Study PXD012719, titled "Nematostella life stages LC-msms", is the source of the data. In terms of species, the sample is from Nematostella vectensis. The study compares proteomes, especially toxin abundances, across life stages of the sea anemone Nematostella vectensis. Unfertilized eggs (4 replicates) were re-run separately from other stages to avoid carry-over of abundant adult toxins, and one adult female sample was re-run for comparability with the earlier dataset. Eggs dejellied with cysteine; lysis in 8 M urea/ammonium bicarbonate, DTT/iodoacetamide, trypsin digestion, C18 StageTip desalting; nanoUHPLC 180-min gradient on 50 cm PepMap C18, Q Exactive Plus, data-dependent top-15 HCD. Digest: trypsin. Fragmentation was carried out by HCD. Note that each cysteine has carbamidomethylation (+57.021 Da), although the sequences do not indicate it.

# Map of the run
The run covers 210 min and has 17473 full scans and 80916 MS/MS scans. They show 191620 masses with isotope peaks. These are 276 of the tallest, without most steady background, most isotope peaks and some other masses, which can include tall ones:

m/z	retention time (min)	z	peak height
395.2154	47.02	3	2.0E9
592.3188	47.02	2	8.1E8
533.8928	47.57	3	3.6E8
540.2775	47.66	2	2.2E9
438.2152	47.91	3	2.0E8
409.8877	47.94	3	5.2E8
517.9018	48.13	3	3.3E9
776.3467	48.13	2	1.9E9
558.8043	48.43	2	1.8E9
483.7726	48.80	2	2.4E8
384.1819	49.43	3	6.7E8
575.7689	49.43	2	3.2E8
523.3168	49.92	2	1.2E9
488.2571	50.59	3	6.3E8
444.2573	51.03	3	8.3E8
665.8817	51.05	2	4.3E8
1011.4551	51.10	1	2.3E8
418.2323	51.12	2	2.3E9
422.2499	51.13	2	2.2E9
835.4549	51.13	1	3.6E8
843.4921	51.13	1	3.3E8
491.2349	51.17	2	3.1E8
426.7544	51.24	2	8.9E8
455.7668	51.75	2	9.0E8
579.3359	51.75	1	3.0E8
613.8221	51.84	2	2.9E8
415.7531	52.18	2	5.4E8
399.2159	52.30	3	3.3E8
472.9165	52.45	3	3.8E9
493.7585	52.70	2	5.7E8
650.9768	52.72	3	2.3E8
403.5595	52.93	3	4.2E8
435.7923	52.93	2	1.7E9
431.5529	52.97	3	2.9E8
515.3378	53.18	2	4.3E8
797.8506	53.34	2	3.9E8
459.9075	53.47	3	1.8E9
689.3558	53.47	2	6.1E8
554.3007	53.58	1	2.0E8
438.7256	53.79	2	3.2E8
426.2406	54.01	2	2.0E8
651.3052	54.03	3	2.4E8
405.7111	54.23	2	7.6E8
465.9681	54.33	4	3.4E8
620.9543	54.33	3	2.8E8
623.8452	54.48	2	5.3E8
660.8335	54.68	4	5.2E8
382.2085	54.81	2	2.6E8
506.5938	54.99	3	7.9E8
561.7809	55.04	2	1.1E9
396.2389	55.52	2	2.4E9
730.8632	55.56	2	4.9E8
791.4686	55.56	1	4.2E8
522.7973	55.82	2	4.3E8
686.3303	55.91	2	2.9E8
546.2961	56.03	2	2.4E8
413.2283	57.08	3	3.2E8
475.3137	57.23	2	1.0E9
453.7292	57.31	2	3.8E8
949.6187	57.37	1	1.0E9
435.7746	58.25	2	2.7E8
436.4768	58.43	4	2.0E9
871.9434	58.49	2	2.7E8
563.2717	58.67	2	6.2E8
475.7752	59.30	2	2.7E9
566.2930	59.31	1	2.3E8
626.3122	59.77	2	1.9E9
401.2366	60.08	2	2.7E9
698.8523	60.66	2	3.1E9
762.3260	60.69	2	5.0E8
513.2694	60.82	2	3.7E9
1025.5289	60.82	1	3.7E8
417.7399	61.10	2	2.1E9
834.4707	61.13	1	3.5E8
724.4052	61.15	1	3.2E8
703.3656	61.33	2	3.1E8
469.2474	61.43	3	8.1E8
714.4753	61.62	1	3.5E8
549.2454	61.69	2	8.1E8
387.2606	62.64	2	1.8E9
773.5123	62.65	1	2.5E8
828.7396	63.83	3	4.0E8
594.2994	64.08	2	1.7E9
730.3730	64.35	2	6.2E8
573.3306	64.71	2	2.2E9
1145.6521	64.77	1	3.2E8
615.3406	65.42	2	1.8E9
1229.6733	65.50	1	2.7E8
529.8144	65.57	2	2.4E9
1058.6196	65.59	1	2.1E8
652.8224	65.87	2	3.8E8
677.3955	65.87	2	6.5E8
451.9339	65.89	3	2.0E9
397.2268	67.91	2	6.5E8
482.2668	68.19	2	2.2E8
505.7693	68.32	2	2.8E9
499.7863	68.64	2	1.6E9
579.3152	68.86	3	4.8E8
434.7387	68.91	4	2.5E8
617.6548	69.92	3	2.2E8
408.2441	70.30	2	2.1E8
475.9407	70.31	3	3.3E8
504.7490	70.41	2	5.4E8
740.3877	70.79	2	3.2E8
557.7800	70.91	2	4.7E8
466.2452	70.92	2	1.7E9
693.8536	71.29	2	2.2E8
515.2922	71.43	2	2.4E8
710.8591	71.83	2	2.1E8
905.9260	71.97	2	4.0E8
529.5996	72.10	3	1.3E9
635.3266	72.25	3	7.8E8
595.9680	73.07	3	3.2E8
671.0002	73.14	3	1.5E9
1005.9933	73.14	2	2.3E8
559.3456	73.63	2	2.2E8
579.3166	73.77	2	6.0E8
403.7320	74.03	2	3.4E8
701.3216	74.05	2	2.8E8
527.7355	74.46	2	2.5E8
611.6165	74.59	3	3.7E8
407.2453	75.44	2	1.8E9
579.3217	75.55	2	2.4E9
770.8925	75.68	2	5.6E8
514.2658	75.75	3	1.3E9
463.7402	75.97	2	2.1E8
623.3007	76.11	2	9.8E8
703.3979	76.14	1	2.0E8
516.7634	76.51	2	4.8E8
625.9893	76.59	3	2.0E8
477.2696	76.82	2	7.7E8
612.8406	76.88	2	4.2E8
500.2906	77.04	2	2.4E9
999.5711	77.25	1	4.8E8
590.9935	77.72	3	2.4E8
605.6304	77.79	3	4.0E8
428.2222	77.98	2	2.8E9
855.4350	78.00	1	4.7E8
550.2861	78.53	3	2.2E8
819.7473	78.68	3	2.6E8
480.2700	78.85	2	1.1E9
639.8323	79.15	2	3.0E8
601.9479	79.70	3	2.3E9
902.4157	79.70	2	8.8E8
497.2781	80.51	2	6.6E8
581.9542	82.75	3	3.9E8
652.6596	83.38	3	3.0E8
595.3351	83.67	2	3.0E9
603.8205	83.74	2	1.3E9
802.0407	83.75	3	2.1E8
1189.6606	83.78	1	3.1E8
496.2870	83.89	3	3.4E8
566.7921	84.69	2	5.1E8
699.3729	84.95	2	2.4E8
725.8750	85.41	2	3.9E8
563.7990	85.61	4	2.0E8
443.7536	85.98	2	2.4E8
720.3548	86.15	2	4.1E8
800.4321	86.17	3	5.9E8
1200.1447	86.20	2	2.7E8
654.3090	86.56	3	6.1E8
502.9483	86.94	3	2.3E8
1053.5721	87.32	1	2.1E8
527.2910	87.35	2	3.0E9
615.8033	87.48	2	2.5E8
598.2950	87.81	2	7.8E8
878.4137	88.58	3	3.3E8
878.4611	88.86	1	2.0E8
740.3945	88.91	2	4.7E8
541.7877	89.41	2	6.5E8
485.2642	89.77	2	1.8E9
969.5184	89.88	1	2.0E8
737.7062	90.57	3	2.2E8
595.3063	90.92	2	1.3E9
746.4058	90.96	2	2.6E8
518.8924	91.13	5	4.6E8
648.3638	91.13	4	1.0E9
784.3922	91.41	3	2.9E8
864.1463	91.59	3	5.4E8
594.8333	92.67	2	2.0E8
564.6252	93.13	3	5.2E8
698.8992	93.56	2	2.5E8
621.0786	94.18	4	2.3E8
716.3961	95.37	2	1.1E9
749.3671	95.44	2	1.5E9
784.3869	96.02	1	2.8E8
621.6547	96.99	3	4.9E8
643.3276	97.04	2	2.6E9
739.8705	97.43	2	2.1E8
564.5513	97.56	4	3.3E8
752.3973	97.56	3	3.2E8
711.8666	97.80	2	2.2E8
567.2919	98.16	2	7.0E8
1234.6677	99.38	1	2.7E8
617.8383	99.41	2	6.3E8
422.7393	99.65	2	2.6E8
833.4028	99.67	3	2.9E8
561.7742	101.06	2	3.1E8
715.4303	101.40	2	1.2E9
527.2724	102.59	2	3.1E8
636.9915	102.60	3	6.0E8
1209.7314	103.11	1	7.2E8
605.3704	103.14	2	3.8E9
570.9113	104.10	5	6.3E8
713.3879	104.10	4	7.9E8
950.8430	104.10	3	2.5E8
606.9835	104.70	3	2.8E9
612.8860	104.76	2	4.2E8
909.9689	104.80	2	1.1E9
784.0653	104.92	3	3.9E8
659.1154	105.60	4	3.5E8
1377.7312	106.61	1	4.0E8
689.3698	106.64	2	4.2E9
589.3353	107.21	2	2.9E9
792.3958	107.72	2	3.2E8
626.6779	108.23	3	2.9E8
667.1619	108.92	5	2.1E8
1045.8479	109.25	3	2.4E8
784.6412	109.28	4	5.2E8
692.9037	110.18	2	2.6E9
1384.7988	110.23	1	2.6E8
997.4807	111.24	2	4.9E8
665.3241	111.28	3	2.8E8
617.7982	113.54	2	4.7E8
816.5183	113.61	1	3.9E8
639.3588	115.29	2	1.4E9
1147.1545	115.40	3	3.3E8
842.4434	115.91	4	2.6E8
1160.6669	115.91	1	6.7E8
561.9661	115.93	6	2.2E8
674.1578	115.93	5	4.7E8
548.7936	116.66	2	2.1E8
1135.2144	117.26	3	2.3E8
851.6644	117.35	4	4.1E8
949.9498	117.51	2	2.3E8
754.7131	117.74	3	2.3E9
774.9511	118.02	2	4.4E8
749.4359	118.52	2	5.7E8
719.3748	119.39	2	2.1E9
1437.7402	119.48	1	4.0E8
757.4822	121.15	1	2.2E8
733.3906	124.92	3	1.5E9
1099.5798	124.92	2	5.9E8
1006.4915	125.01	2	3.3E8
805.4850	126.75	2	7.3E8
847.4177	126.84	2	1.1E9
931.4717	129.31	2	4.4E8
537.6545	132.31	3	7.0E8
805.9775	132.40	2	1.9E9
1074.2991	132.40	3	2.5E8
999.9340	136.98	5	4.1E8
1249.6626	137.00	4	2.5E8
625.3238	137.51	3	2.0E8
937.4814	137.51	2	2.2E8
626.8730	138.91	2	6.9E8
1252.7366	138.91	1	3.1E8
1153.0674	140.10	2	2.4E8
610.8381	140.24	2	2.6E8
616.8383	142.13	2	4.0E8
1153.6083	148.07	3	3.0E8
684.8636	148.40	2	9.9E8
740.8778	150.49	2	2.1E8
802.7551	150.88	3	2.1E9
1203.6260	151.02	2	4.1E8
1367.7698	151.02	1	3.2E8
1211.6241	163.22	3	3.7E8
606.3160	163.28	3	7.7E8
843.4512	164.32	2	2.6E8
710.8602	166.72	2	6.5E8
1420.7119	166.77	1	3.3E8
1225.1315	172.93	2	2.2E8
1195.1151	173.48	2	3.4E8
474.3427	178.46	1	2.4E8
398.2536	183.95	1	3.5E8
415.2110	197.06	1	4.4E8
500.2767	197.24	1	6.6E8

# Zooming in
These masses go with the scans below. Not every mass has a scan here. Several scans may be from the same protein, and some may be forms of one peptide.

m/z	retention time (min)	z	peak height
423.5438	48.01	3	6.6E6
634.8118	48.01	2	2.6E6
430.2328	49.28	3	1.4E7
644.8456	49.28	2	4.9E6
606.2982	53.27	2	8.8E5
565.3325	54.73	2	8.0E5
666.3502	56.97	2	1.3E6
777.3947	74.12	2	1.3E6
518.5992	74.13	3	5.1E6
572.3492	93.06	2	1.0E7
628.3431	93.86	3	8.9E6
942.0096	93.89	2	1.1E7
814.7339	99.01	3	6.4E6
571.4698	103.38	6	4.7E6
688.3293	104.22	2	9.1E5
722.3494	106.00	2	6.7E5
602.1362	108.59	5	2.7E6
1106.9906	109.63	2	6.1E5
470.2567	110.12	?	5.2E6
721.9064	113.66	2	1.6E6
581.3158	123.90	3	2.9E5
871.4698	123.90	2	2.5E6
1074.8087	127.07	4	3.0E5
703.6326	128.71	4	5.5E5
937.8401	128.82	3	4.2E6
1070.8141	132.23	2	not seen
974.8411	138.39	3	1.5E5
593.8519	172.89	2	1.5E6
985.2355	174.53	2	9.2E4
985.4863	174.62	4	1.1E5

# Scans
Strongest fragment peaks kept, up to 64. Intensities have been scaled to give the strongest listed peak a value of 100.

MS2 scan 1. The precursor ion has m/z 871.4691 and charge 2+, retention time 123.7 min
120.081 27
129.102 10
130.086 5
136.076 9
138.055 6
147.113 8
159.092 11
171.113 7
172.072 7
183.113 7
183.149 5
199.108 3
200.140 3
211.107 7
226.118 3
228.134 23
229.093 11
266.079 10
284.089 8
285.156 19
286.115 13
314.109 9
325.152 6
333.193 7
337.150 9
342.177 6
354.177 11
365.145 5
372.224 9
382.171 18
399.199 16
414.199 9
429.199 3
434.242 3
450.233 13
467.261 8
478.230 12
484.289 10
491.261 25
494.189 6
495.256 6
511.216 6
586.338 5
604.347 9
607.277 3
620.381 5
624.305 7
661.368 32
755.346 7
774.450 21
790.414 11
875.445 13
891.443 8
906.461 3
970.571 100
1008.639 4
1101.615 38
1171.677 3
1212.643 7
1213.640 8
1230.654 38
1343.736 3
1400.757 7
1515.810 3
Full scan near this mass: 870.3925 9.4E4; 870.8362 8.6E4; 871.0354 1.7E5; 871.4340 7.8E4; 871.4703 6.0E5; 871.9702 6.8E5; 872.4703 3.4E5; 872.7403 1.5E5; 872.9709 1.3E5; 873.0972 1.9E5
Labelled peaks: {"y1 +K": 147.113, "y2 +W": 333.193, "y3 +T": 434.242, "y4 +G": 491.261, "y5 +L": 604.347, "y6 +G": 661.368, "y7 +L": 774.450, "y9 +PV": 970.571, "y10 +M": 1101.615, "y11 +E": 1230.654, "y12 +L": 1343.736, "y13 +G": 1400.757, "b2 +LN": 228.134, "b3 +N": 342.177, "b4 +G": 399.199, "y1-H2O": 129.102, "y1-NH3": 130.086, "y5-H2O": 586.338, "y11-H2O": 1212.643, "y11-NH3": 1213.640, "b2-NH3": 211.107, "b3-NH3": 325.152, "b4-NH3": 382.171, "b5-NH3": 495.256, "b6-NH3": 624.305, "b7-NH3": 755.346, "a2": 200.140, "internal GL": 171.113, "internal NG": 172.072, "internal NN": 229.093, "internal NGL": 285.156, "internal NNG": 286.115, "internal NGLE": 414.199, "W immonium": 159.092}
Ranking:
#1 LNNGLEMPVLGLGTWK [0.99]

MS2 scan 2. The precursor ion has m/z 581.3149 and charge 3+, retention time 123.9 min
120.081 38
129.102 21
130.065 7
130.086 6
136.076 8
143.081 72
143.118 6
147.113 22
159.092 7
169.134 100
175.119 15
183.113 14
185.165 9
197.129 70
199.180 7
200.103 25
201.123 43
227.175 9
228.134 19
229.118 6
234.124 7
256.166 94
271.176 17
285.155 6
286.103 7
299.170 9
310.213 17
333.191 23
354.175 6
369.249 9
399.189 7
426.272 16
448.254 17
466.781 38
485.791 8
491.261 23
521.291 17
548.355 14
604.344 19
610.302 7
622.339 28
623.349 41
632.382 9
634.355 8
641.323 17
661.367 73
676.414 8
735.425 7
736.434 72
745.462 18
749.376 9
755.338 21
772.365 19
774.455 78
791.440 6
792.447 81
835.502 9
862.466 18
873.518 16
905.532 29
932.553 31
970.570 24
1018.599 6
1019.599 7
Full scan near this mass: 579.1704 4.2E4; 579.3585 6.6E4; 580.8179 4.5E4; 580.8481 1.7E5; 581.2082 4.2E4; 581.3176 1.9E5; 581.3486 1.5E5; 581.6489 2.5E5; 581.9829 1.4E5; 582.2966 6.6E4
The same neutral mass as scan 1, at another charge and at about the same time. Shared peaks include scan 1's b2, y1, y2, y4, y5, y6, y7 and y9.
Labelled peaks: {"y1 +K": 147.113, "y2 +W": 333.191, "y4 +GT": 491.261, "y5 +L": 604.344, "y6 +G": 661.367, "y7 +L": 774.455, "y8 +V": 873.518, "y9 +P": 970.570, "y9 2+": 485.791, "b2 +LN": 228.134, "b6": 641.323, "b7 +M": 772.365, "y1-H2O": 129.102, "y1-NH3": 130.086, "b7-NH3": 755.338, "internal NGL": 285.155, "internal PVL": 310.213, "W immonium": 159.092}
Ranking:
#1 LNNGLEMPVLGLGTWK [0.99]

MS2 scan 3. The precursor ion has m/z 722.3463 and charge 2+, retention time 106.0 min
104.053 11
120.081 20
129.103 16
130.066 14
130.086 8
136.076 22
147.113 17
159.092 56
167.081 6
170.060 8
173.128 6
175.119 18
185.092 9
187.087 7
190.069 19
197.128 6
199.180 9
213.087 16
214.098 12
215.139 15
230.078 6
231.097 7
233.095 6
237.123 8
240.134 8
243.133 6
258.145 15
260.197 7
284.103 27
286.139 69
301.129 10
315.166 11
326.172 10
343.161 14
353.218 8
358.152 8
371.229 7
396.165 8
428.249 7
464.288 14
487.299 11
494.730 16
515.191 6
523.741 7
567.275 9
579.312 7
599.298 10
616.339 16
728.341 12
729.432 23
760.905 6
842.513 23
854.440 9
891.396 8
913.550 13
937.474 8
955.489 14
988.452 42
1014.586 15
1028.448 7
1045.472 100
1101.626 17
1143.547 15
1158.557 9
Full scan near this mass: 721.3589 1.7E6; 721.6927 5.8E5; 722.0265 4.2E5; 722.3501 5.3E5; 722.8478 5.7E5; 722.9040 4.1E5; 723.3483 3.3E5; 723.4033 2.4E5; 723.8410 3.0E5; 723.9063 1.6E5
Labelled peaks: {"y1 +R": 175.119, "y4 +NYF": 599.298, "y5 +E": 728.341, "y6 +Y": 891.396, "y7 +P": 988.452, "y7 2+": 494.730, "y8 +G": 1045.472, "y9 +I": 1158.557, "b3 +GDL": 286.139, "y8-NH3": 1028.448, "a3": 258.145, "F immonium": 120.081, "Y immonium": 136.076}
Ranking:
#1 GDLIGPYENYFR [0.99]

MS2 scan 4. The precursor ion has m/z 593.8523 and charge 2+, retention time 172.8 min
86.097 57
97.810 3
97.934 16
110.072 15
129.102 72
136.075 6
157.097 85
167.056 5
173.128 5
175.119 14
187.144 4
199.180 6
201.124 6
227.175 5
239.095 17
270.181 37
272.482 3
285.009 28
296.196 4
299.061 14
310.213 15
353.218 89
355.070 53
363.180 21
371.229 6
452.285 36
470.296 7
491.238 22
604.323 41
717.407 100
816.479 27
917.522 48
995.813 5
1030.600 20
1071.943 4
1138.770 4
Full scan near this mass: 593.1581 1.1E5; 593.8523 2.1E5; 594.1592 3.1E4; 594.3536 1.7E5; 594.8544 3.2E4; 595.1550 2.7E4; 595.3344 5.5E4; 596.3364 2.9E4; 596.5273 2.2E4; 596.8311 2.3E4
Labelled peaks: {"y1 +R": 175.119, "y3 +GM": 363.180, "y4 +Q": 491.238, "y5 +I": 604.323, "y6 +I": 717.407, "y7 +V": 816.479, "y8 +T": 917.522, "y9 +L": 1030.600, "b1 +(carb)-I": 157.097, "b2 +L": 270.181, "b3 +T": 371.229, "b4 +V": 470.296, "b3-H2O": 353.218, "b4-H2O": 452.285, "a1": 129.102, "internal TV-CO": 173.128, "internal II-CO": 199.180, "internal TV": 201.124, "internal II": 227.175, "L/I immonium": 86.097}
Ranking:
#1 (carb)-ILTVIIQGMR [0.90]

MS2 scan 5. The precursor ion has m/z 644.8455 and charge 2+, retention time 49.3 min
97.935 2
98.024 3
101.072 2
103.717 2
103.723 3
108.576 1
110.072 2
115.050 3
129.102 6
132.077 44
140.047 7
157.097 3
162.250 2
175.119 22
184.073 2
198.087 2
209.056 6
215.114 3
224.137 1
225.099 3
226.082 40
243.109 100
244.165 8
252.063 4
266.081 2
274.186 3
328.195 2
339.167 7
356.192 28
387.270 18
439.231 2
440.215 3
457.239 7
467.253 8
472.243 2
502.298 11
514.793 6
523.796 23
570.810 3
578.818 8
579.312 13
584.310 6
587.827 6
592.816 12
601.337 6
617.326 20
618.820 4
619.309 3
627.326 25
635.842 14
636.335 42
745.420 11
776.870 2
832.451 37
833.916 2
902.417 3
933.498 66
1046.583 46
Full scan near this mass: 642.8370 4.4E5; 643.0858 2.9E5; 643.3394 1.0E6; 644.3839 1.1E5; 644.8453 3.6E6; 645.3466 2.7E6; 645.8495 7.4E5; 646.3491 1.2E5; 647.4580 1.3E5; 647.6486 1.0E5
Labelled peaks: {"y1 +R": 175.119, "y2 +V": 274.186, "y3 +I": 387.270, "y4 +D": 502.298, "y5 +D": 617.326, "y6 +K": 745.420, "y7 +S": 832.451, "y8 +T": 933.498, "y8 2+": 467.253, "y9 +L": 1046.583, "y9 2+": 523.796, "y10 2+ +Q": 587.827, "b2 +NQ": 243.109, "b3 +L": 356.192, "b4 +T": 457.239, "b8": 902.417, "y9-H2O 2+": 514.793, "y10-H2O 2+": 578.818, "y10-NH3 2+": 579.312, "b2-H2O": 225.099, "b2-NH3": 226.082, "b3-NH3": 339.167, "b4-H2O": 439.231, "b4-NH3": 440.215, "a2": 215.114, "a3": 328.195, "parent-H2O 2+": 635.842, "parent-NH3 2+": 636.335, "internal KDDI": 472.243, "Q immonium": 101.072}
Ranking:
#1 NQLTSKDDIVR [0.99]

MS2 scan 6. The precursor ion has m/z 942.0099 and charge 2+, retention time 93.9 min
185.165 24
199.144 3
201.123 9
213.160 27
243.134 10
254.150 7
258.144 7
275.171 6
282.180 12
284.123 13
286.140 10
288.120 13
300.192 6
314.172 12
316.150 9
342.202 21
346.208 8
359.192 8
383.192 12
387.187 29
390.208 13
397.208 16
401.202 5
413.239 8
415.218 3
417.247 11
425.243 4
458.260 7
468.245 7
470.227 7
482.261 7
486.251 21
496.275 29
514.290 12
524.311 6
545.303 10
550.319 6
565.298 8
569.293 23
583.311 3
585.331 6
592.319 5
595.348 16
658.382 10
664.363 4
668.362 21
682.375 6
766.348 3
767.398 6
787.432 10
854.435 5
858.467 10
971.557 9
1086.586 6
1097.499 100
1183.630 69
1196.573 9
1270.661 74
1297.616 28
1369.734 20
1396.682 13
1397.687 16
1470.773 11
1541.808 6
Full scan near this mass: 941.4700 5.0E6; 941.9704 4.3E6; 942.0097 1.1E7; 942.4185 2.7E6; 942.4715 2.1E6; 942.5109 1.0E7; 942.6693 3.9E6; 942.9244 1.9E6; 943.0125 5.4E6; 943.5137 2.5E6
Labelled peaks: {"y2 +QK": 275.171, "y3 +A": 346.208, "y4 +A": 417.247, "y5 +Q": 545.303, "y6 +L": 658.382, "y7 +E": 787.432, "y8 +A": 858.467, "y9 +L": 971.557, "y10 +D": 1086.586, "y11 +P": 1183.630, "y11 2+": 592.319, "y12 +S": 1270.661, "y13 +V": 1369.734, "y14 +T": 1470.773, "y15 +A": 1541.808, "b2 +VL": 213.160, "b3 +E": 342.202, "b4 +A": 413.239, "b5 +T": 514.290, "y2-NH3": 258.144, "y11-H2O 2+": 583.311, "b5-H2O": 496.275, "b6-H2O": 595.348, "b7-H2O": 682.375, "a2": 185.165, "internal LE": 243.134, "internal LEA": 314.172, "internal ATVS": 359.192, "internal PDLA": 397.208, "internal EATV": 401.202, "internal LEAT": 415.218}
Ranking:
#1 VLEATVSPDLAELQAAQK [0.99]
Further peaks fit a co-eluting peptide: VTDAVVTVPAYFNDSQR, 2+, precursor 941.47. Ions: b2 201.123, b3 316.150, b4 387.187, y3 390.208, y6 766.348, y9 1097.499, y10 1196.573, y11 1297.616, y12 1396.682

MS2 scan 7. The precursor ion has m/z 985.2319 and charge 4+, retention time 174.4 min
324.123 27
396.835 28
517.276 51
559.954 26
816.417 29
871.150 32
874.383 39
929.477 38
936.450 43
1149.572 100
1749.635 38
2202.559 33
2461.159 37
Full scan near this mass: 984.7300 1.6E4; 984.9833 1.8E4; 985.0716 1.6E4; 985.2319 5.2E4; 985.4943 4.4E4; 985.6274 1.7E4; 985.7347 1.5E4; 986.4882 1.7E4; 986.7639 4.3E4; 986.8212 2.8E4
Labelled peaks: {"y4": 517.276, "y8": 936.450, "y10 +NV": 1149.572, "b8": 816.417, "b9 +L": 929.477}
Ranking:
#1 AAGVCLMLLAQCCEDAIVQPVLEFVNVNFASPSWK with an M+1 precursor [0.45]
#2 AAGVCLMLLAQCCEDAIVQ(deam)PVLEFVNVNFASPSWK [0.10]
#3 AAGVCLMLLAQ(deam)CCEDAIVQPVLEFVNVNFASPSWK [0.05]

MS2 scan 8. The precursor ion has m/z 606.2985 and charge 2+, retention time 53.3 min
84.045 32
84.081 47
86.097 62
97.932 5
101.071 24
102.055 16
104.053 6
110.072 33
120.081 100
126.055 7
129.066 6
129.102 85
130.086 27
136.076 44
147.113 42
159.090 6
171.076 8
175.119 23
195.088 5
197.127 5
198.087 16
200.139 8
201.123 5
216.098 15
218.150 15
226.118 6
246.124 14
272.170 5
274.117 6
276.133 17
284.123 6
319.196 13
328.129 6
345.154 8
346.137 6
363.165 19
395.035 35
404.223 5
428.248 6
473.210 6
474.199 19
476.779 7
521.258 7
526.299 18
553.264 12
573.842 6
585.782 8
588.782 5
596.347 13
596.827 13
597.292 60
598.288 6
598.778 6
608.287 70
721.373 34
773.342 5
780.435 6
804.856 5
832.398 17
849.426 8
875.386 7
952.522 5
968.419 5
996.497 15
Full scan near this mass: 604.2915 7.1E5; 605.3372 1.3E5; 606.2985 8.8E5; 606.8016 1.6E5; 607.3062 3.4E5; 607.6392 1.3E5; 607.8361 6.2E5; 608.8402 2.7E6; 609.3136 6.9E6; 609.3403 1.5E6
Labelled peaks: {"y1 +K": 147.113, "y2 +A": 218.150, "y3 +T": 319.196, "y5 +SD": 521.258, "y6 +S": 608.287, "y7 +I": 721.373, "y8 +Q": 849.426, "y9 +F": 996.497, "b2 +QS": 216.098, "b3 +F": 363.165, "y1-H2O": 129.102, "y1-NH3": 130.086, "y2-H2O": 200.139, "y2-NH3": 201.123, "y8-NH3": 832.398, "b2-H2O": 198.087, "b3-H2O": 345.154, "b3-NH3": 346.137, "b4-H2O": 473.210, "b4-NH3": 474.199, "b8-H2O": 875.386, "a1": 101.071, "parent-H2O 2+": 597.292, "internal FQ": 276.133, "Q-NH3 immonium": 84.045, "K-NH3 immonium": 84.081, "L/I immonium": 86.097, "F immonium": 120.081}
Ranking:
#1 QSFQISSDTAK [0.99]

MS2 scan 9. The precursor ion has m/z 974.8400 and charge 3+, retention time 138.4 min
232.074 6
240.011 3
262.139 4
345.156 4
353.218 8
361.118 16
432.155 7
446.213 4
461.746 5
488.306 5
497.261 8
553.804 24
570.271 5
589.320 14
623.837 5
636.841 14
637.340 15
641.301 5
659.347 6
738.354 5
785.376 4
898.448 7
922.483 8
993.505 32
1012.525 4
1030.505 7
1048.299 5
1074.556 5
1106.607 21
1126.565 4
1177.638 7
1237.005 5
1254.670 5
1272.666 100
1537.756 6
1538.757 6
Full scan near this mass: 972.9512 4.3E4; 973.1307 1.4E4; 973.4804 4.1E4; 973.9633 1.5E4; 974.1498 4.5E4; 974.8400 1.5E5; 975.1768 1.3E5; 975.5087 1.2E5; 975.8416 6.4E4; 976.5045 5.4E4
Labelled peaks: {"y2 +DK": 262.139, "y4 +II": 488.306, "y9": 1074.556, "y11 +PT": 1272.666, "y11 2+": 636.841, "b4": 353.218, "b7 +PQC": 738.354, "b9 +IA": 922.483, "b10 +A": 993.505, "b11 +I": 1106.607, "b12 +A": 1177.638, "b15 +CAE": 1537.756, "y11-H2O": 1254.670, "internal AC": 232.074, "internal CIA": 345.156, "internal CAE": 361.118, "internal ACAE": 432.155, "internal PQCIA": 570.271, "y11 2+ 13C": 637.340, "b15 13C": 1538.757}
Ranking:
#1 PAIAPQCIAAIACAEIPTTQDLEIIDK [0.90]

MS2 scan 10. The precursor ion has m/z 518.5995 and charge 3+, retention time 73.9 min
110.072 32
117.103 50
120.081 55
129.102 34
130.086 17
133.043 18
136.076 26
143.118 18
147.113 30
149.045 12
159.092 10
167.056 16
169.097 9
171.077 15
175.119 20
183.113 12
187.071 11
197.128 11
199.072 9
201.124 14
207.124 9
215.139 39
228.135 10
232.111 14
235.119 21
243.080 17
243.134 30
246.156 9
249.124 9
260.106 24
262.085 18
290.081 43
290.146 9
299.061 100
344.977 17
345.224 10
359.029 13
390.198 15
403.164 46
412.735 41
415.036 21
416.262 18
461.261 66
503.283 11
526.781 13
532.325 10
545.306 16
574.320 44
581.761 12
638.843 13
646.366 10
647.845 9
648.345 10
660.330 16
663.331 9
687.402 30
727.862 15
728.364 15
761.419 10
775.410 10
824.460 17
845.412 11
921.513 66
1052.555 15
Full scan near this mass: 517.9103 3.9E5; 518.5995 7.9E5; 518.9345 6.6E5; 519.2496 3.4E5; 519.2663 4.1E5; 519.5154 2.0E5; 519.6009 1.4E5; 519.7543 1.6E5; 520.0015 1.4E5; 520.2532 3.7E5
Labelled peaks: {"y1 +K": 147.113, "y3 +NE": 390.198, "y4 +I": 503.283, "y5 +A": 574.320, "y6 +I": 687.402, "y7 +H": 824.460, "y7 2+": 412.735, "y8 +P": 921.513, "y8 2+": 461.261, "y9 +M": 1052.555, "y9 2+": 526.781, "y11 2+ +EI": 647.845, "y12 2+ +C": 727.862, "b2 +VC": 260.106, "y1-H2O": 129.102, "y1-NH3": 130.086, "y11-H2O 2+": 638.843, "a2": 232.111, "internal CEI": 403.164, "internal PHIAI": 532.325, "internal PHIAIN": 646.366, "H immonium": 110.072, "C(cam) immonium": 133.043, "y11 2+ 13C": 648.345, "y12 2+ 13C": 728.364}
Ranking:
#1 VCEIMPHIAINEK [0.99]

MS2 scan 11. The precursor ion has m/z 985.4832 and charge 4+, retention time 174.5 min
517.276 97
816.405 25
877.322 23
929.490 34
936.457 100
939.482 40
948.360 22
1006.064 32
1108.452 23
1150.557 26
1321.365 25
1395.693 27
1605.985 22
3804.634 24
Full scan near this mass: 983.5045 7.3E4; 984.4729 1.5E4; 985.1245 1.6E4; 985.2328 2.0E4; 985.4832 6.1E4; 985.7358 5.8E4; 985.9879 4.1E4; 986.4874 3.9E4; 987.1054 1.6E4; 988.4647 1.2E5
Labelled peaks: {"y4": 517.276, "y8": 936.457, "y12": 1395.693, "b8": 816.405, "b9 +L": 929.490}
Ranking:
#1 AAGVCLMLLAQCCEDAIVQPVLEFVNVNFASPSWK with an M+2 precursor [0.35]
#2 AAGVCLMLLAQCCEDAIVQPVLEFVN(deam)VNFASPSWK with an M+1 precursor [0.15]

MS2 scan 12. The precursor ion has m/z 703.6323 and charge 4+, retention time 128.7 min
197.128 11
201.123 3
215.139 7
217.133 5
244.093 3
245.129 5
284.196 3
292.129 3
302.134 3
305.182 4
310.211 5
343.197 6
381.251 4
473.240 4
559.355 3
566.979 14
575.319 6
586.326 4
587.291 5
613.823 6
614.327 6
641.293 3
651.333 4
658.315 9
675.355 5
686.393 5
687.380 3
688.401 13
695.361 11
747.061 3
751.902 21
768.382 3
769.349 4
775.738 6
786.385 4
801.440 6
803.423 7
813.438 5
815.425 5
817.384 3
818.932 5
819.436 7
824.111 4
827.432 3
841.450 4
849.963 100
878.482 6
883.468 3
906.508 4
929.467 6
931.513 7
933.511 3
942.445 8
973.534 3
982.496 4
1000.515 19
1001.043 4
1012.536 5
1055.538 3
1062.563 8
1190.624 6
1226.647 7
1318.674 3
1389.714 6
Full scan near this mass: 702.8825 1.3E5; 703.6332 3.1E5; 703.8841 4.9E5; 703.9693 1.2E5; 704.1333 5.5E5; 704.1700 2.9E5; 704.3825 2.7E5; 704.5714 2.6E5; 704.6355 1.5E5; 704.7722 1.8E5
Labelled peaks: {"y5": 559.355, "y6 +E": 688.401, "y7 +D": 803.423, "y8 +K": 931.513, "y9 +M": 1062.563, "y10 +Q": 1190.624, "y11 +Q": 1318.674, "y12 +A": 1389.714, "y12 2+": 695.361, "y13 2+ +I": 751.902, "y14 2+ +V": 801.440, "y15 2+ +P": 849.963, "y15 3+": 566.979, "y16 2+ +L": 906.508, "b2 +TL": 215.139, "b3 +Q": 343.197, "b6 +PFV": 686.393, "b7 +E": 815.425, "b8 +N": 929.467, "b9 +A": 1000.515, "y10-NH3 2+": 587.291, "y11-NH3 2+": 651.333, "y15-NH3 2+": 841.450, "y17-NH3 2+": 933.511, "y22-NH3 2+": 1226.647, "b2-H2O": 197.128, "b9-H2O": 982.496, "internal PF-CO": 217.133, "internal EN": 244.093, "internal PF": 245.129, "internal VIA": 284.196, "internal LPV": 310.211, "internal ALPV": 381.251, "internal PFVE": 473.240, "internal PFVENA": 658.315}
Ranking:
#1 TLQPFVENALPVIAQQMKDESVVVR [0.99]

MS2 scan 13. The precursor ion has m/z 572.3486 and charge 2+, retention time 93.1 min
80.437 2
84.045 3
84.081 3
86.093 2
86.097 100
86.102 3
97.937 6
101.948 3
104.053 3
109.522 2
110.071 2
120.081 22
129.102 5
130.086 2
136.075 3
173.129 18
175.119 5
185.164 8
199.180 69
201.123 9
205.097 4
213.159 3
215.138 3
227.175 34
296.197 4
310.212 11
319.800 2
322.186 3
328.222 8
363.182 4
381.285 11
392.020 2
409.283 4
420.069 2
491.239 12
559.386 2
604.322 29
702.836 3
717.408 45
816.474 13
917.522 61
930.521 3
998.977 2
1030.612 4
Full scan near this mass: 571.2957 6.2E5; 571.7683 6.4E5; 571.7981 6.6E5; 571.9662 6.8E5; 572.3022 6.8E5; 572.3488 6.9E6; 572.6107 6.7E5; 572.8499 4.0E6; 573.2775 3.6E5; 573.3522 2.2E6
Relative to scan 4, this peptide measures about 43.01 Da lighter. Recurring here: scan 4's y1, y3, y4, y5, y6, y7, y8 and y9. Shifted by that mass: that scan's b2 to 227.175, b3 to 328.222.
Labelled peaks: {"y1 +R": 175.119, "y3 +GM": 363.182, "y4 +Q": 491.239, "y5 +I": 604.322, "y6 +I": 717.408, "y7 +V": 816.474, "y8 +T": 917.522, "y9 +L": 1030.612, "b2 +IL": 227.175, "b3 +T": 328.222, "b3-H2O": 310.212, "b4-H2O": 409.283, "a2": 199.180, "internal TV-CO": 173.129, "internal VI-CO": 185.164, "internal TV": 201.123, "internal VI": 213.159, "internal LT": 215.138, "Q-NH3 immonium": 84.045, "L/I immonium": 86.097, "M immonium": 104.053}
Ranking:
#1 ILTVIIQGMR [0.99]

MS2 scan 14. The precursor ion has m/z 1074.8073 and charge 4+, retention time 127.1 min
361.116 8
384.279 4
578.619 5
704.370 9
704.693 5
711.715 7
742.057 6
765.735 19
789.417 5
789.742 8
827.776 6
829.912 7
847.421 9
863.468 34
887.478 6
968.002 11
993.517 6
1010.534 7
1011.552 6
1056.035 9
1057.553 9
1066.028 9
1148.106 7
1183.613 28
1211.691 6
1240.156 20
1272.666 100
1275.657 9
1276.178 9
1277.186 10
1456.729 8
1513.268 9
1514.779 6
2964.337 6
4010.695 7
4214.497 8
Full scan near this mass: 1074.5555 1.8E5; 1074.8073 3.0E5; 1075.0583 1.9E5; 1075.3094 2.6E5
Labelled peaks: {"y11": 1272.666, "y13 +EI": 1514.779, "b17 2+": 863.468, "b20 2+ +PQC": 1056.035, "b20 3+": 704.370, "b21 3+ +I": 742.057, "b22 2+ +A": 1148.106, "b22 3+": 765.735, "b23 2+ +A": 1183.613, "b23 3+": 789.417, "b24 2+ +I": 1240.156, "b25 2+ +A": 1275.657, "y9-NH3": 1057.553, "internal CAE": 361.116}
Ranking:
#1 KMSLATLGNETARPAIAPQCIAAIACAEIPTTQDLEIIDK with an M+1 precursor [0.60]

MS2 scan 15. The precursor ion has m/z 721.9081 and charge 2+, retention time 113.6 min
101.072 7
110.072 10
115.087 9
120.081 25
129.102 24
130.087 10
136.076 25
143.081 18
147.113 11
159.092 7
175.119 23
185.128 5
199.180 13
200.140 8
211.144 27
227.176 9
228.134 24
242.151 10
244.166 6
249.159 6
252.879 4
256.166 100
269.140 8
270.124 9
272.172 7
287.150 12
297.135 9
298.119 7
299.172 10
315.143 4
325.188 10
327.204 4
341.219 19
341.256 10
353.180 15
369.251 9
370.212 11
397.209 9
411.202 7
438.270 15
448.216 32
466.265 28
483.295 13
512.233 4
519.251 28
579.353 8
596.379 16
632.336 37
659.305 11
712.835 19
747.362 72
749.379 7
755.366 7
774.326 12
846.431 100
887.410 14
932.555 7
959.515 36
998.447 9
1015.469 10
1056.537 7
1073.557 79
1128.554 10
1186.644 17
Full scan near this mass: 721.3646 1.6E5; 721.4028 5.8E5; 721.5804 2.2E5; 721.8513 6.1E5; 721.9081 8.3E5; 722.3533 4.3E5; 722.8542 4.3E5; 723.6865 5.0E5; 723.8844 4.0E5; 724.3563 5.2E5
Labelled peaks: {"y1 +R": 175.119, "y4 +GSE": 448.216, "y5 +A": 519.251, "y6 +L": 632.336, "y7 +D": 747.362, "y8 +V": 846.431, "y9 +L": 959.515, "y10 +N": 1073.557, "y11 +L": 1186.644, "b2 +AA": 143.081, "b3 +L": 256.166, "b4 +L": 369.251, "b5 +N": 483.295, "b6 +L": 596.379, "y10-NH3": 1056.537, "b5-NH3": 466.265, "b6-NH3": 579.353, "a2": 115.087, "a4": 341.256, "internal AL": 185.128, "internal LL-CO": 199.180, "internal LN-CO": 200.140, "internal LL": 227.176, "internal LN": 228.134, "internal LAG": 242.151, "internal NLV": 327.204, "internal LLN": 341.219}
Ranking:
#1 AALLNLVDLAGSER with an M+1 precursor [0.90]

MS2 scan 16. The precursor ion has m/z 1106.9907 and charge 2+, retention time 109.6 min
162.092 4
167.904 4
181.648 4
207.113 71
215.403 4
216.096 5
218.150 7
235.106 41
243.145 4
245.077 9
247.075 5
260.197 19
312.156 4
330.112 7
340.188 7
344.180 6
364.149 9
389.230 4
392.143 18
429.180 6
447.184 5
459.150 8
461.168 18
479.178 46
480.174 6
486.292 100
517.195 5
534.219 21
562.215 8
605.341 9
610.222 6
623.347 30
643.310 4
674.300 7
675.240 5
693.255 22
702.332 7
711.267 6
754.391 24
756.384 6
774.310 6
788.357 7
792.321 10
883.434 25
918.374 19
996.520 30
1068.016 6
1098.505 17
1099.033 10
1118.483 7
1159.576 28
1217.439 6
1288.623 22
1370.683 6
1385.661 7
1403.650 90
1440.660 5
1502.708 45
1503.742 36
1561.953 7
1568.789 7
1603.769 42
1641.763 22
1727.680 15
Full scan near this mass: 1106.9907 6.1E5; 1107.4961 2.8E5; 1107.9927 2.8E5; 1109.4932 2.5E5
Labelled peaks: {"y2 +LK": 260.197, "y4 +PE": 486.292, "y5 +H": 623.347, "y6 +M": 754.391, "y7 +E": 883.434, "y8 +L": 996.520, "y9 +Y": 1159.576, "y10 +E": 1288.623, "y11 +D": 1403.650, "y11 2+": 702.332, "y12 +V": 1502.708, "y13 +T": 1603.769, "b2 +SF": 235.106, "b3 +E": 364.149, "b4 +D": 479.178, "b5 +M": 610.222, "b6 +T": 711.267, "b14": 1727.680, "y5-H2O": 605.341, "y11-H2O": 1385.661, "b4-H2O": 461.168, "b6-H2O": 693.255, "b7-H2O": 792.321, "a2": 207.113, "internal ED": 245.077, "internal DM": 247.075, "internal PEL": 340.188, "internal FED": 392.143}
Ranking:
#1 SFEDMTVDEYLEMHPELK [0.99]

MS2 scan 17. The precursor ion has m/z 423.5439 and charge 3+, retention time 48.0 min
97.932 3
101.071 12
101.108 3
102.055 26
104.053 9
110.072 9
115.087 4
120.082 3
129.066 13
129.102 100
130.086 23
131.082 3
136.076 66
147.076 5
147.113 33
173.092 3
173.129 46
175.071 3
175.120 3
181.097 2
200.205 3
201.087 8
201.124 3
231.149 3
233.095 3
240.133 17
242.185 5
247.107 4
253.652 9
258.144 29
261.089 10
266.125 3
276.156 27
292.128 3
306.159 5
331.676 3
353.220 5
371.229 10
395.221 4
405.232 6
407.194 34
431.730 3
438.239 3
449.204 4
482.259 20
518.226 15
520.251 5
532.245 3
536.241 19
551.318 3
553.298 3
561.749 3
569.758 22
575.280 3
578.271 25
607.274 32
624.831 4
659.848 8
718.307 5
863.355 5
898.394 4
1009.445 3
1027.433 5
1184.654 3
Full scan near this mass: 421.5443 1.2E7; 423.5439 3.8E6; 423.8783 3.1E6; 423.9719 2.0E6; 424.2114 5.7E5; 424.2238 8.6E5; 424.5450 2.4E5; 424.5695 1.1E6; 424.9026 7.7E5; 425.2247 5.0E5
Labelled peaks: {"y1 +K": 147.113, "y2 +E": 276.156, "y3 +M": 407.194, "y4 +E": 536.241, "y5 +A": 607.274, "y7 +YQ": 898.394, "y8 +E": 1027.433, "y9 2+ +K": 578.271, "b2 +IK": 242.185, "b3 +E": 371.229, "b5 2+ +YQ": 331.676, "y1-H2O": 129.102, "y1-NH3": 130.086, "y2-H2O": 258.144, "y4-H2O": 518.226, "y6-NH3": 718.307, "y9-NH3 2+": 569.758, "b3-H2O": 353.220, "internal AE-CO": 173.092, "internal AE": 201.087, "internal EM-CO": 233.095, "internal EM": 261.089, "internal YQ": 292.128, "Q immonium": 101.071, "K immonium": 101.108, "E immonium": 102.055, "M immonium": 104.053, "Y immonium": 136.076}
Ranking:
#1 IKEYQAEMEK [0.99]

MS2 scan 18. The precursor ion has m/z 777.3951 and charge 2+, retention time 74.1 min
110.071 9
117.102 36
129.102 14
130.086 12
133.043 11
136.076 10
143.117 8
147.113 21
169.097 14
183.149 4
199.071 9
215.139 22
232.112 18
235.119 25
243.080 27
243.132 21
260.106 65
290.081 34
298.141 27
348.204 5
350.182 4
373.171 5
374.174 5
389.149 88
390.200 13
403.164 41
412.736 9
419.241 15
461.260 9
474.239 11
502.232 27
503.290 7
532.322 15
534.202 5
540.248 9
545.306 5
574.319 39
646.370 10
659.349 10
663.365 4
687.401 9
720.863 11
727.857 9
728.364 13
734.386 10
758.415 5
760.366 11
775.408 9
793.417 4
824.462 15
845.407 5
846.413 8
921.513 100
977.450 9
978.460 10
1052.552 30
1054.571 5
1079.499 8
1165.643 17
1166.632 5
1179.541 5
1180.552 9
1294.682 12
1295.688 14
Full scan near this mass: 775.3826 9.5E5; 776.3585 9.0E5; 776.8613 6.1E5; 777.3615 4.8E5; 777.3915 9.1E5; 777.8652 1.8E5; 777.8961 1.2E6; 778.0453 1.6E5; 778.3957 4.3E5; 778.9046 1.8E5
Same neutral mass as scan 10, in a different charge state and at about the same time. Shared peaks include that scan's y5, y6, y7, y7 2+, y8, y8 2+, y9 and y12 2+.
Labelled peaks: {"y1 +K": 147.113, "y3 +NE": 390.200, "y5 +AI": 574.319, "y6 +I": 687.401, "y7 +H": 824.462, "y7 2+": 412.736, "y8 +P": 921.513, "y8 2+": 461.260, "y9 +M": 1052.552, "y10 +I": 1165.643, "y11 +E": 1294.682, "y12 2+ +C": 727.857, "b2 +VC": 260.106, "b3 +E": 389.149, "b4 +I": 502.232, "y1-H2O": 129.102, "y1-NH3": 130.086, "y3-NH3": 373.171, "a2": 232.112, "a4": 474.239, "internal EI-CO": 215.139, "internal PH": 235.119, "internal EI": 243.132, "internal CE": 290.081, "internal PHI": 348.204, "internal EIM": 374.174, "internal CEI": 403.164, "internal PHIA": 419.241, "internal PHIAI": 532.322, "internal CEIM": 534.202, "internal PHIAIN": 646.370, "H immonium": 110.071, "C(cam) immonium": 133.043, "y12 2+ 13C": 728.364, "y11 13C": 1295.688}
Ranking:
#1 VCEIMPHIAINEK [0.99]

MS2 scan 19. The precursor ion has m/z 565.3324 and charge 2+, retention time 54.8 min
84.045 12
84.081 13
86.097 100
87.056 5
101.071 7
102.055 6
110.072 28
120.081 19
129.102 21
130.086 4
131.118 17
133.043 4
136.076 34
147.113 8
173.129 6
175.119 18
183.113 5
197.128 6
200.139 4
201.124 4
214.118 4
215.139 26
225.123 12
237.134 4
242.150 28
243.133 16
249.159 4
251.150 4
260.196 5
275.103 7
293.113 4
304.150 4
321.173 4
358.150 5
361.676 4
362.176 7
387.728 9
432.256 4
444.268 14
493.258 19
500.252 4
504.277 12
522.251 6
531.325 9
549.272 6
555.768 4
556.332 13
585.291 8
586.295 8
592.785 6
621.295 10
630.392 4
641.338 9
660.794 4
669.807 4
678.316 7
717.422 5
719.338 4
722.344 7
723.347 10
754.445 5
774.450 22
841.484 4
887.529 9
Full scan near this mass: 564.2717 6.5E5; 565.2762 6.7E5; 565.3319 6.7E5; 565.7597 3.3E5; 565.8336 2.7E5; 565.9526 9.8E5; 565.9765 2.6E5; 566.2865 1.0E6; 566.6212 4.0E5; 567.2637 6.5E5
Labelled peaks: {"y1 +K": 147.113, "y3 +ER": 432.256, "y4 +V": 531.325, "y5 +V": 630.392, "y6 +S": 717.422, "y7 +G": 774.450, "y7 2+": 387.728, "y8 +L": 887.529, "y8 2+": 444.268, "b2 +EL": 243.133, "y1-H2O": 129.102, "y1-NH3": 130.086, "b2-H2O": 225.123, "a1": 102.055, "a2": 215.139, "parent-H2O 2+": 556.332, "E-H2O immonium": 84.045, "K-NH3 immonium": 84.081, "L/I immonium": 86.097}
Ranking:
#1 ELLGSVVERK [0.99]

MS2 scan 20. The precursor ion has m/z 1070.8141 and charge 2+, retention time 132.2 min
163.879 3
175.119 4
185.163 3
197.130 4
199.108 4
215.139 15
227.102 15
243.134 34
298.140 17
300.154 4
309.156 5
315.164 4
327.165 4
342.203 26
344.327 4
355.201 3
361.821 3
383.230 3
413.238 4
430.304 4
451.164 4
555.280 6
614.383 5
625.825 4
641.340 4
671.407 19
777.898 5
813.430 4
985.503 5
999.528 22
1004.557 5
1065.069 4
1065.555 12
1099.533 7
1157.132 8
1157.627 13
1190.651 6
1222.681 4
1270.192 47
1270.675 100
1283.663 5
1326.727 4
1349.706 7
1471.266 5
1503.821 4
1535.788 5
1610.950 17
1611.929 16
Labelled peaks: no ion series assigned
Ranking: unknown

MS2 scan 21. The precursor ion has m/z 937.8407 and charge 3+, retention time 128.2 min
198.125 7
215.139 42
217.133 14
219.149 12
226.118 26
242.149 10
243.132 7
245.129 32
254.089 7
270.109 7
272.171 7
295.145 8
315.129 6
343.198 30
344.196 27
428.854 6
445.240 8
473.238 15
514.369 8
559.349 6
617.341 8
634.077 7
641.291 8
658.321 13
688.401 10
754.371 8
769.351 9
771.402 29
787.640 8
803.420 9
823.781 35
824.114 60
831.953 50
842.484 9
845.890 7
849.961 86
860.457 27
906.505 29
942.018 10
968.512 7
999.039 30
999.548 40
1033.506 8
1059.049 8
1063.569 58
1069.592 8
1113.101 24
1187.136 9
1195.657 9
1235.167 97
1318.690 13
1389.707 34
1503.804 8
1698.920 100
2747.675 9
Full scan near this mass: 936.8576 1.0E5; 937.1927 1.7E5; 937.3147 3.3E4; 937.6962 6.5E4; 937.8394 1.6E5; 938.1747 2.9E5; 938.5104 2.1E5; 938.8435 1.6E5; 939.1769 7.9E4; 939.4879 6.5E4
Same neutral mass as scan 12, in a different charge state and at about the same time. Recurring here: that scan's b3, y5, y6, y7, y11, y12, y15 2+ and y16 2+.
Labelled peaks: {"y5": 559.349, "y6 +E": 688.401, "y7 +D": 803.420, "y11": 1318.690, "y12 +A": 1389.707, "y15 +PVI": 1698.920, "y15 2+": 849.961, "y16 2+ +L": 906.505, "y17 2+ +A": 942.018, "y18 2+ +N": 999.039, "y19 2+ +E": 1063.569, "y20 2+ +V": 1113.101, "y22 2+ +PF": 1235.167, "y22 3+": 823.781, "b2 +TL": 215.139, "b3 +Q": 343.198, "internal QP-CO": 198.125, "internal PF-CO": 217.133, "internal QP": 226.118, "internal LQ": 242.149, "internal PF": 245.129, "internal ENA": 315.129, "internal PFV": 344.196, "internal PFVE": 473.238, "internal PFVENA": 658.321, "y22 3+ 13C": 824.114, "y18 2+ 13C": 999.548}
Ranking:
#1 TLQPFVENALPVIAQQMKDESVVVR [0.99]

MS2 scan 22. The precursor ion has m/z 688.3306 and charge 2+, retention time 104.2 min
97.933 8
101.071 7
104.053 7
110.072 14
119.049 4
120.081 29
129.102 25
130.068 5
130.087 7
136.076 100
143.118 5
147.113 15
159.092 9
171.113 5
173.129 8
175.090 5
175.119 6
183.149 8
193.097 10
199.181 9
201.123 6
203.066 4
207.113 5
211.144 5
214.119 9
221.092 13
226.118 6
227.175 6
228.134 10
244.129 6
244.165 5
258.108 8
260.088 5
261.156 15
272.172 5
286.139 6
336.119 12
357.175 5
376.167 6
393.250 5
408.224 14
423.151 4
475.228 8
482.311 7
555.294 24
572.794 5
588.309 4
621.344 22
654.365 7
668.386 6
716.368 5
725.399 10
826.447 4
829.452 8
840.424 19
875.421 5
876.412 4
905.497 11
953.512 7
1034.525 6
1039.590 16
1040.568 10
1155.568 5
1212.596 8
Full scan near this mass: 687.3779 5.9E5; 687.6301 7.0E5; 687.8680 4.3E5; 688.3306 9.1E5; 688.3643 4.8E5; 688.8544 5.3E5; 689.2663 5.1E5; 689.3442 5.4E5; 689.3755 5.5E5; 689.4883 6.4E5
Labelled peaks: {"y1 +K": 147.113, "y2 +N": 261.156, "y3 +F": 408.224, "y4 +F": 555.294, "y5 +V": 654.365, "y6 +A": 725.399, "y7 +D": 840.424, "y8 +L": 953.512, "y10 +DS": 1155.568, "y11 +G": 1212.596, "b2 +YG": 221.092, "b3 +D": 336.119, "b4 +S": 423.151, "y1-H2O": 129.102, "y1-NH3": 130.087, "y2-NH3": 244.129, "a2": 193.097, "internal AV-CO": 143.118, "internal AV": 171.113, "internal SL-CO": 173.129, "internal SL": 201.123, "internal DS": 203.066, "internal GDS": 260.088, "internal DAV": 286.139, "F immonium": 120.081, "Y immonium": 136.076}
Ranking:
#1 YGDSLDAVFFNK [0.99]

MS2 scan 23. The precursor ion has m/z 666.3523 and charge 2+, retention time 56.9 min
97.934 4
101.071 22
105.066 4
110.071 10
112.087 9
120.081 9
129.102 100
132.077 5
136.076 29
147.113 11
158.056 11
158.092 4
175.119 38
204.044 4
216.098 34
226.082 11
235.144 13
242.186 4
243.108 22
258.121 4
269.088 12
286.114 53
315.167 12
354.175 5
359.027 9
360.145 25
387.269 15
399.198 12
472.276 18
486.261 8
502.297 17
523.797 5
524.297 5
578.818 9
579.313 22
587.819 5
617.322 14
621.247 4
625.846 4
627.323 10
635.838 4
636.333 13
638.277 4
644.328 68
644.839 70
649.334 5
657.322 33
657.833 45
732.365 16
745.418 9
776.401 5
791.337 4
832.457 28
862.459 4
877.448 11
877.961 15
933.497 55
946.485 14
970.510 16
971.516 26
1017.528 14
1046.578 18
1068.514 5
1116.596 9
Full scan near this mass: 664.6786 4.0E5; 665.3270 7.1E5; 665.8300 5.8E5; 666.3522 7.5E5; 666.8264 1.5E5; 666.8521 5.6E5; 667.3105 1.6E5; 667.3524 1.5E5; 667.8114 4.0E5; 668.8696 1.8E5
Relative to scan 5, this peptide measures about 43.01 Da heavier. Recurring here: that scan's y4, y5, y6, y7, y8, y9, y9 2+ and y10 2+. Shifted by that mass: scan 5's b2 to 286.114, b3 to 399.198.
Labelled peaks: {"y1 +R": 175.119, "y3 +IV": 387.269, "y4 +D": 502.297, "y5 +D": 617.322, "y6 +K": 745.418, "y7 +S": 832.457, "y8 +T": 933.497, "y9 +L": 1046.578, "y9 2+": 523.797, "y10 2+ +Q": 587.819, "b1 +(carb)-N": 158.056, "b2 +Q": 286.114, "b3 +L": 399.198, "y1-NH3": 158.092, "y10-H2O 2+": 578.818, "y10-NH3 2+": 579.313, "b2-NH3": 269.088, "a2": 258.121, "parent-NH3 2+": 657.833, "Q immonium": 101.071, "R-NH3 immonium": 112.087, "y9 2+ 13C": 524.297}
Ranking:
#1 (carb)-NQLTSKDDIVR [0.85]

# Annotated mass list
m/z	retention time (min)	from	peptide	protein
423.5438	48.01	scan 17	IKEYQAEMEK	ATP synthase subunit d, mitochondrial (A7SNG9)
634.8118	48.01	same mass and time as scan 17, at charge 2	IKEYQAEMEK	ATP synthase subunit d, mitochondrial (A7SNG9)
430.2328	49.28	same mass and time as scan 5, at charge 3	NQLTSKDDIVR	Importin N-terminal domain-containing protein (A7RWP4)
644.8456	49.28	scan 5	NQLTSKDDIVR	Importin N-terminal domain-containing protein (A7RWP4)
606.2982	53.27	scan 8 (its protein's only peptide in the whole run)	QSFQISSDTAK	Securin (A7RS36) (rests on one peptide)
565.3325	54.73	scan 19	ELLGSVVERK	NADP-dependent oxidoreductase domain-containing protein (A7RTW5)
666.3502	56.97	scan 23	(carb)-NQLTSKDDIVR	Importin N-terminal domain-containing protein (A7RWP4)
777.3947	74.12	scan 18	VCEIMPHIAINEK	Importin N-terminal domain-containing protein (A7RWP4)
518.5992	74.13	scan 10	VCEIMPHIAINEK	Importin N-terminal domain-containing protein (A7RWP4)
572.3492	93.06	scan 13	ILTVIIQGMR	Importin N-terminal domain-containing protein (A7RWP4)
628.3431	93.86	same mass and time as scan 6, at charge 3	VLEATVSPDLAELQAAQK	Importin N-terminal domain-containing protein (A7RWP4)
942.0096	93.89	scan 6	VLEATVSPDLAELQAAQK	Importin N-terminal domain-containing protein (A7RWP4)
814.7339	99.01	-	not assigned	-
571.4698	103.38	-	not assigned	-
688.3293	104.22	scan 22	YGDSLDAVFFNK	Sidoreflexin (A7RIC2)
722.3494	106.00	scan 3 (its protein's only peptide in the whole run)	GDLIGPYENYFR	Glutaminyl-peptide cyclotransferase (A7SRT3) (rests on one peptide)
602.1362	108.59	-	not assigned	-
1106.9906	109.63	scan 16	SFEDMTVDEYLEMHPELK	ATP synthase subunit d, mitochondrial (A7SNG9)
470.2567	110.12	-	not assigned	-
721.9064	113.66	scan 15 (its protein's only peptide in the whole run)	AALLNLVDLAGSER with an M+1 precursor	Centromere-associated protein E (A7SY31) (rests on one peptide)
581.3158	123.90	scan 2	LNNGLEMPVLGLGTWK	NADP-dependent oxidoreductase domain-containing protein (A7RTW5)
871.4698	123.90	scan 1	LNNGLEMPVLGLGTWK	NADP-dependent oxidoreductase domain-containing protein (A7RTW5)
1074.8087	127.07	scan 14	KMSLATLGNETARPAIAPQCIAAIACAEIPTTQDLEIIDK with an M+1 precursor (uncertain)	Importin N-terminal domain-containing protein (A7RWP4), if the peptide is right
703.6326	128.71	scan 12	TLQPFVENALPVIAQQMKDESVVVR	Importin N-terminal domain-containing protein (A7RWP4)
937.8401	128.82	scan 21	TLQPFVENALPVIAQQMKDESVVVR	Importin N-terminal domain-containing protein (A7RWP4)
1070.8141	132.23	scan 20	not assigned	-
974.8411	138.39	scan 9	PAIAPQCIAAIACAEIPTTQDLEIIDK	Importin N-terminal domain-containing protein (A7RWP4)
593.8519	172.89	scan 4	(carb)-ILTVIIQGMR	Importin N-terminal domain-containing protein (A7RWP4)
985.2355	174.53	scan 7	AAGVCLMLLAQCCEDAIVQPVLEFVNVNFASPSWK with an M+1 precursor (only a guess)	Importin N-terminal domain-containing protein (A7RWP4), if the peptide is right
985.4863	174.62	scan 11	AAGVCLMLLAQCCEDAIVQPVLEFVNVNFASPSWK with an M+2 precursor (only a guess)	Importin N-terminal domain-containing protein (A7RWP4), if the peptide is right

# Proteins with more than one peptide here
- Scans 1, 2 and 19: 2 peptides of NADP-dependent oxidoreductase domain-containing protein (NEMVEDRAFT_v1g181888, A7RTW5). These scans cover residues 6-21 and 60-69 of its 322 residues.
- Scans 4, 5, 6, 9, 10, 12, 13, 18, 21 and 23: 6 peptides of Importin N-terminal domain-containing protein (NEMVEDRAFT_v1g182805, A7RWP4). These scans cover residues 6-23, 63-73, 106-132, 172-181, 400-424 and 434-446 of its 875 residues. Scans 7, 11 and 14 may belong here too.
- Scans 16 and 17: 2 peptides of ATP synthase subunit d, mitochondrial (NEMVEDRAFT_v1g191692, A7SNG9). These scans cover residues 112-121 and 127-144 of its 157 residues.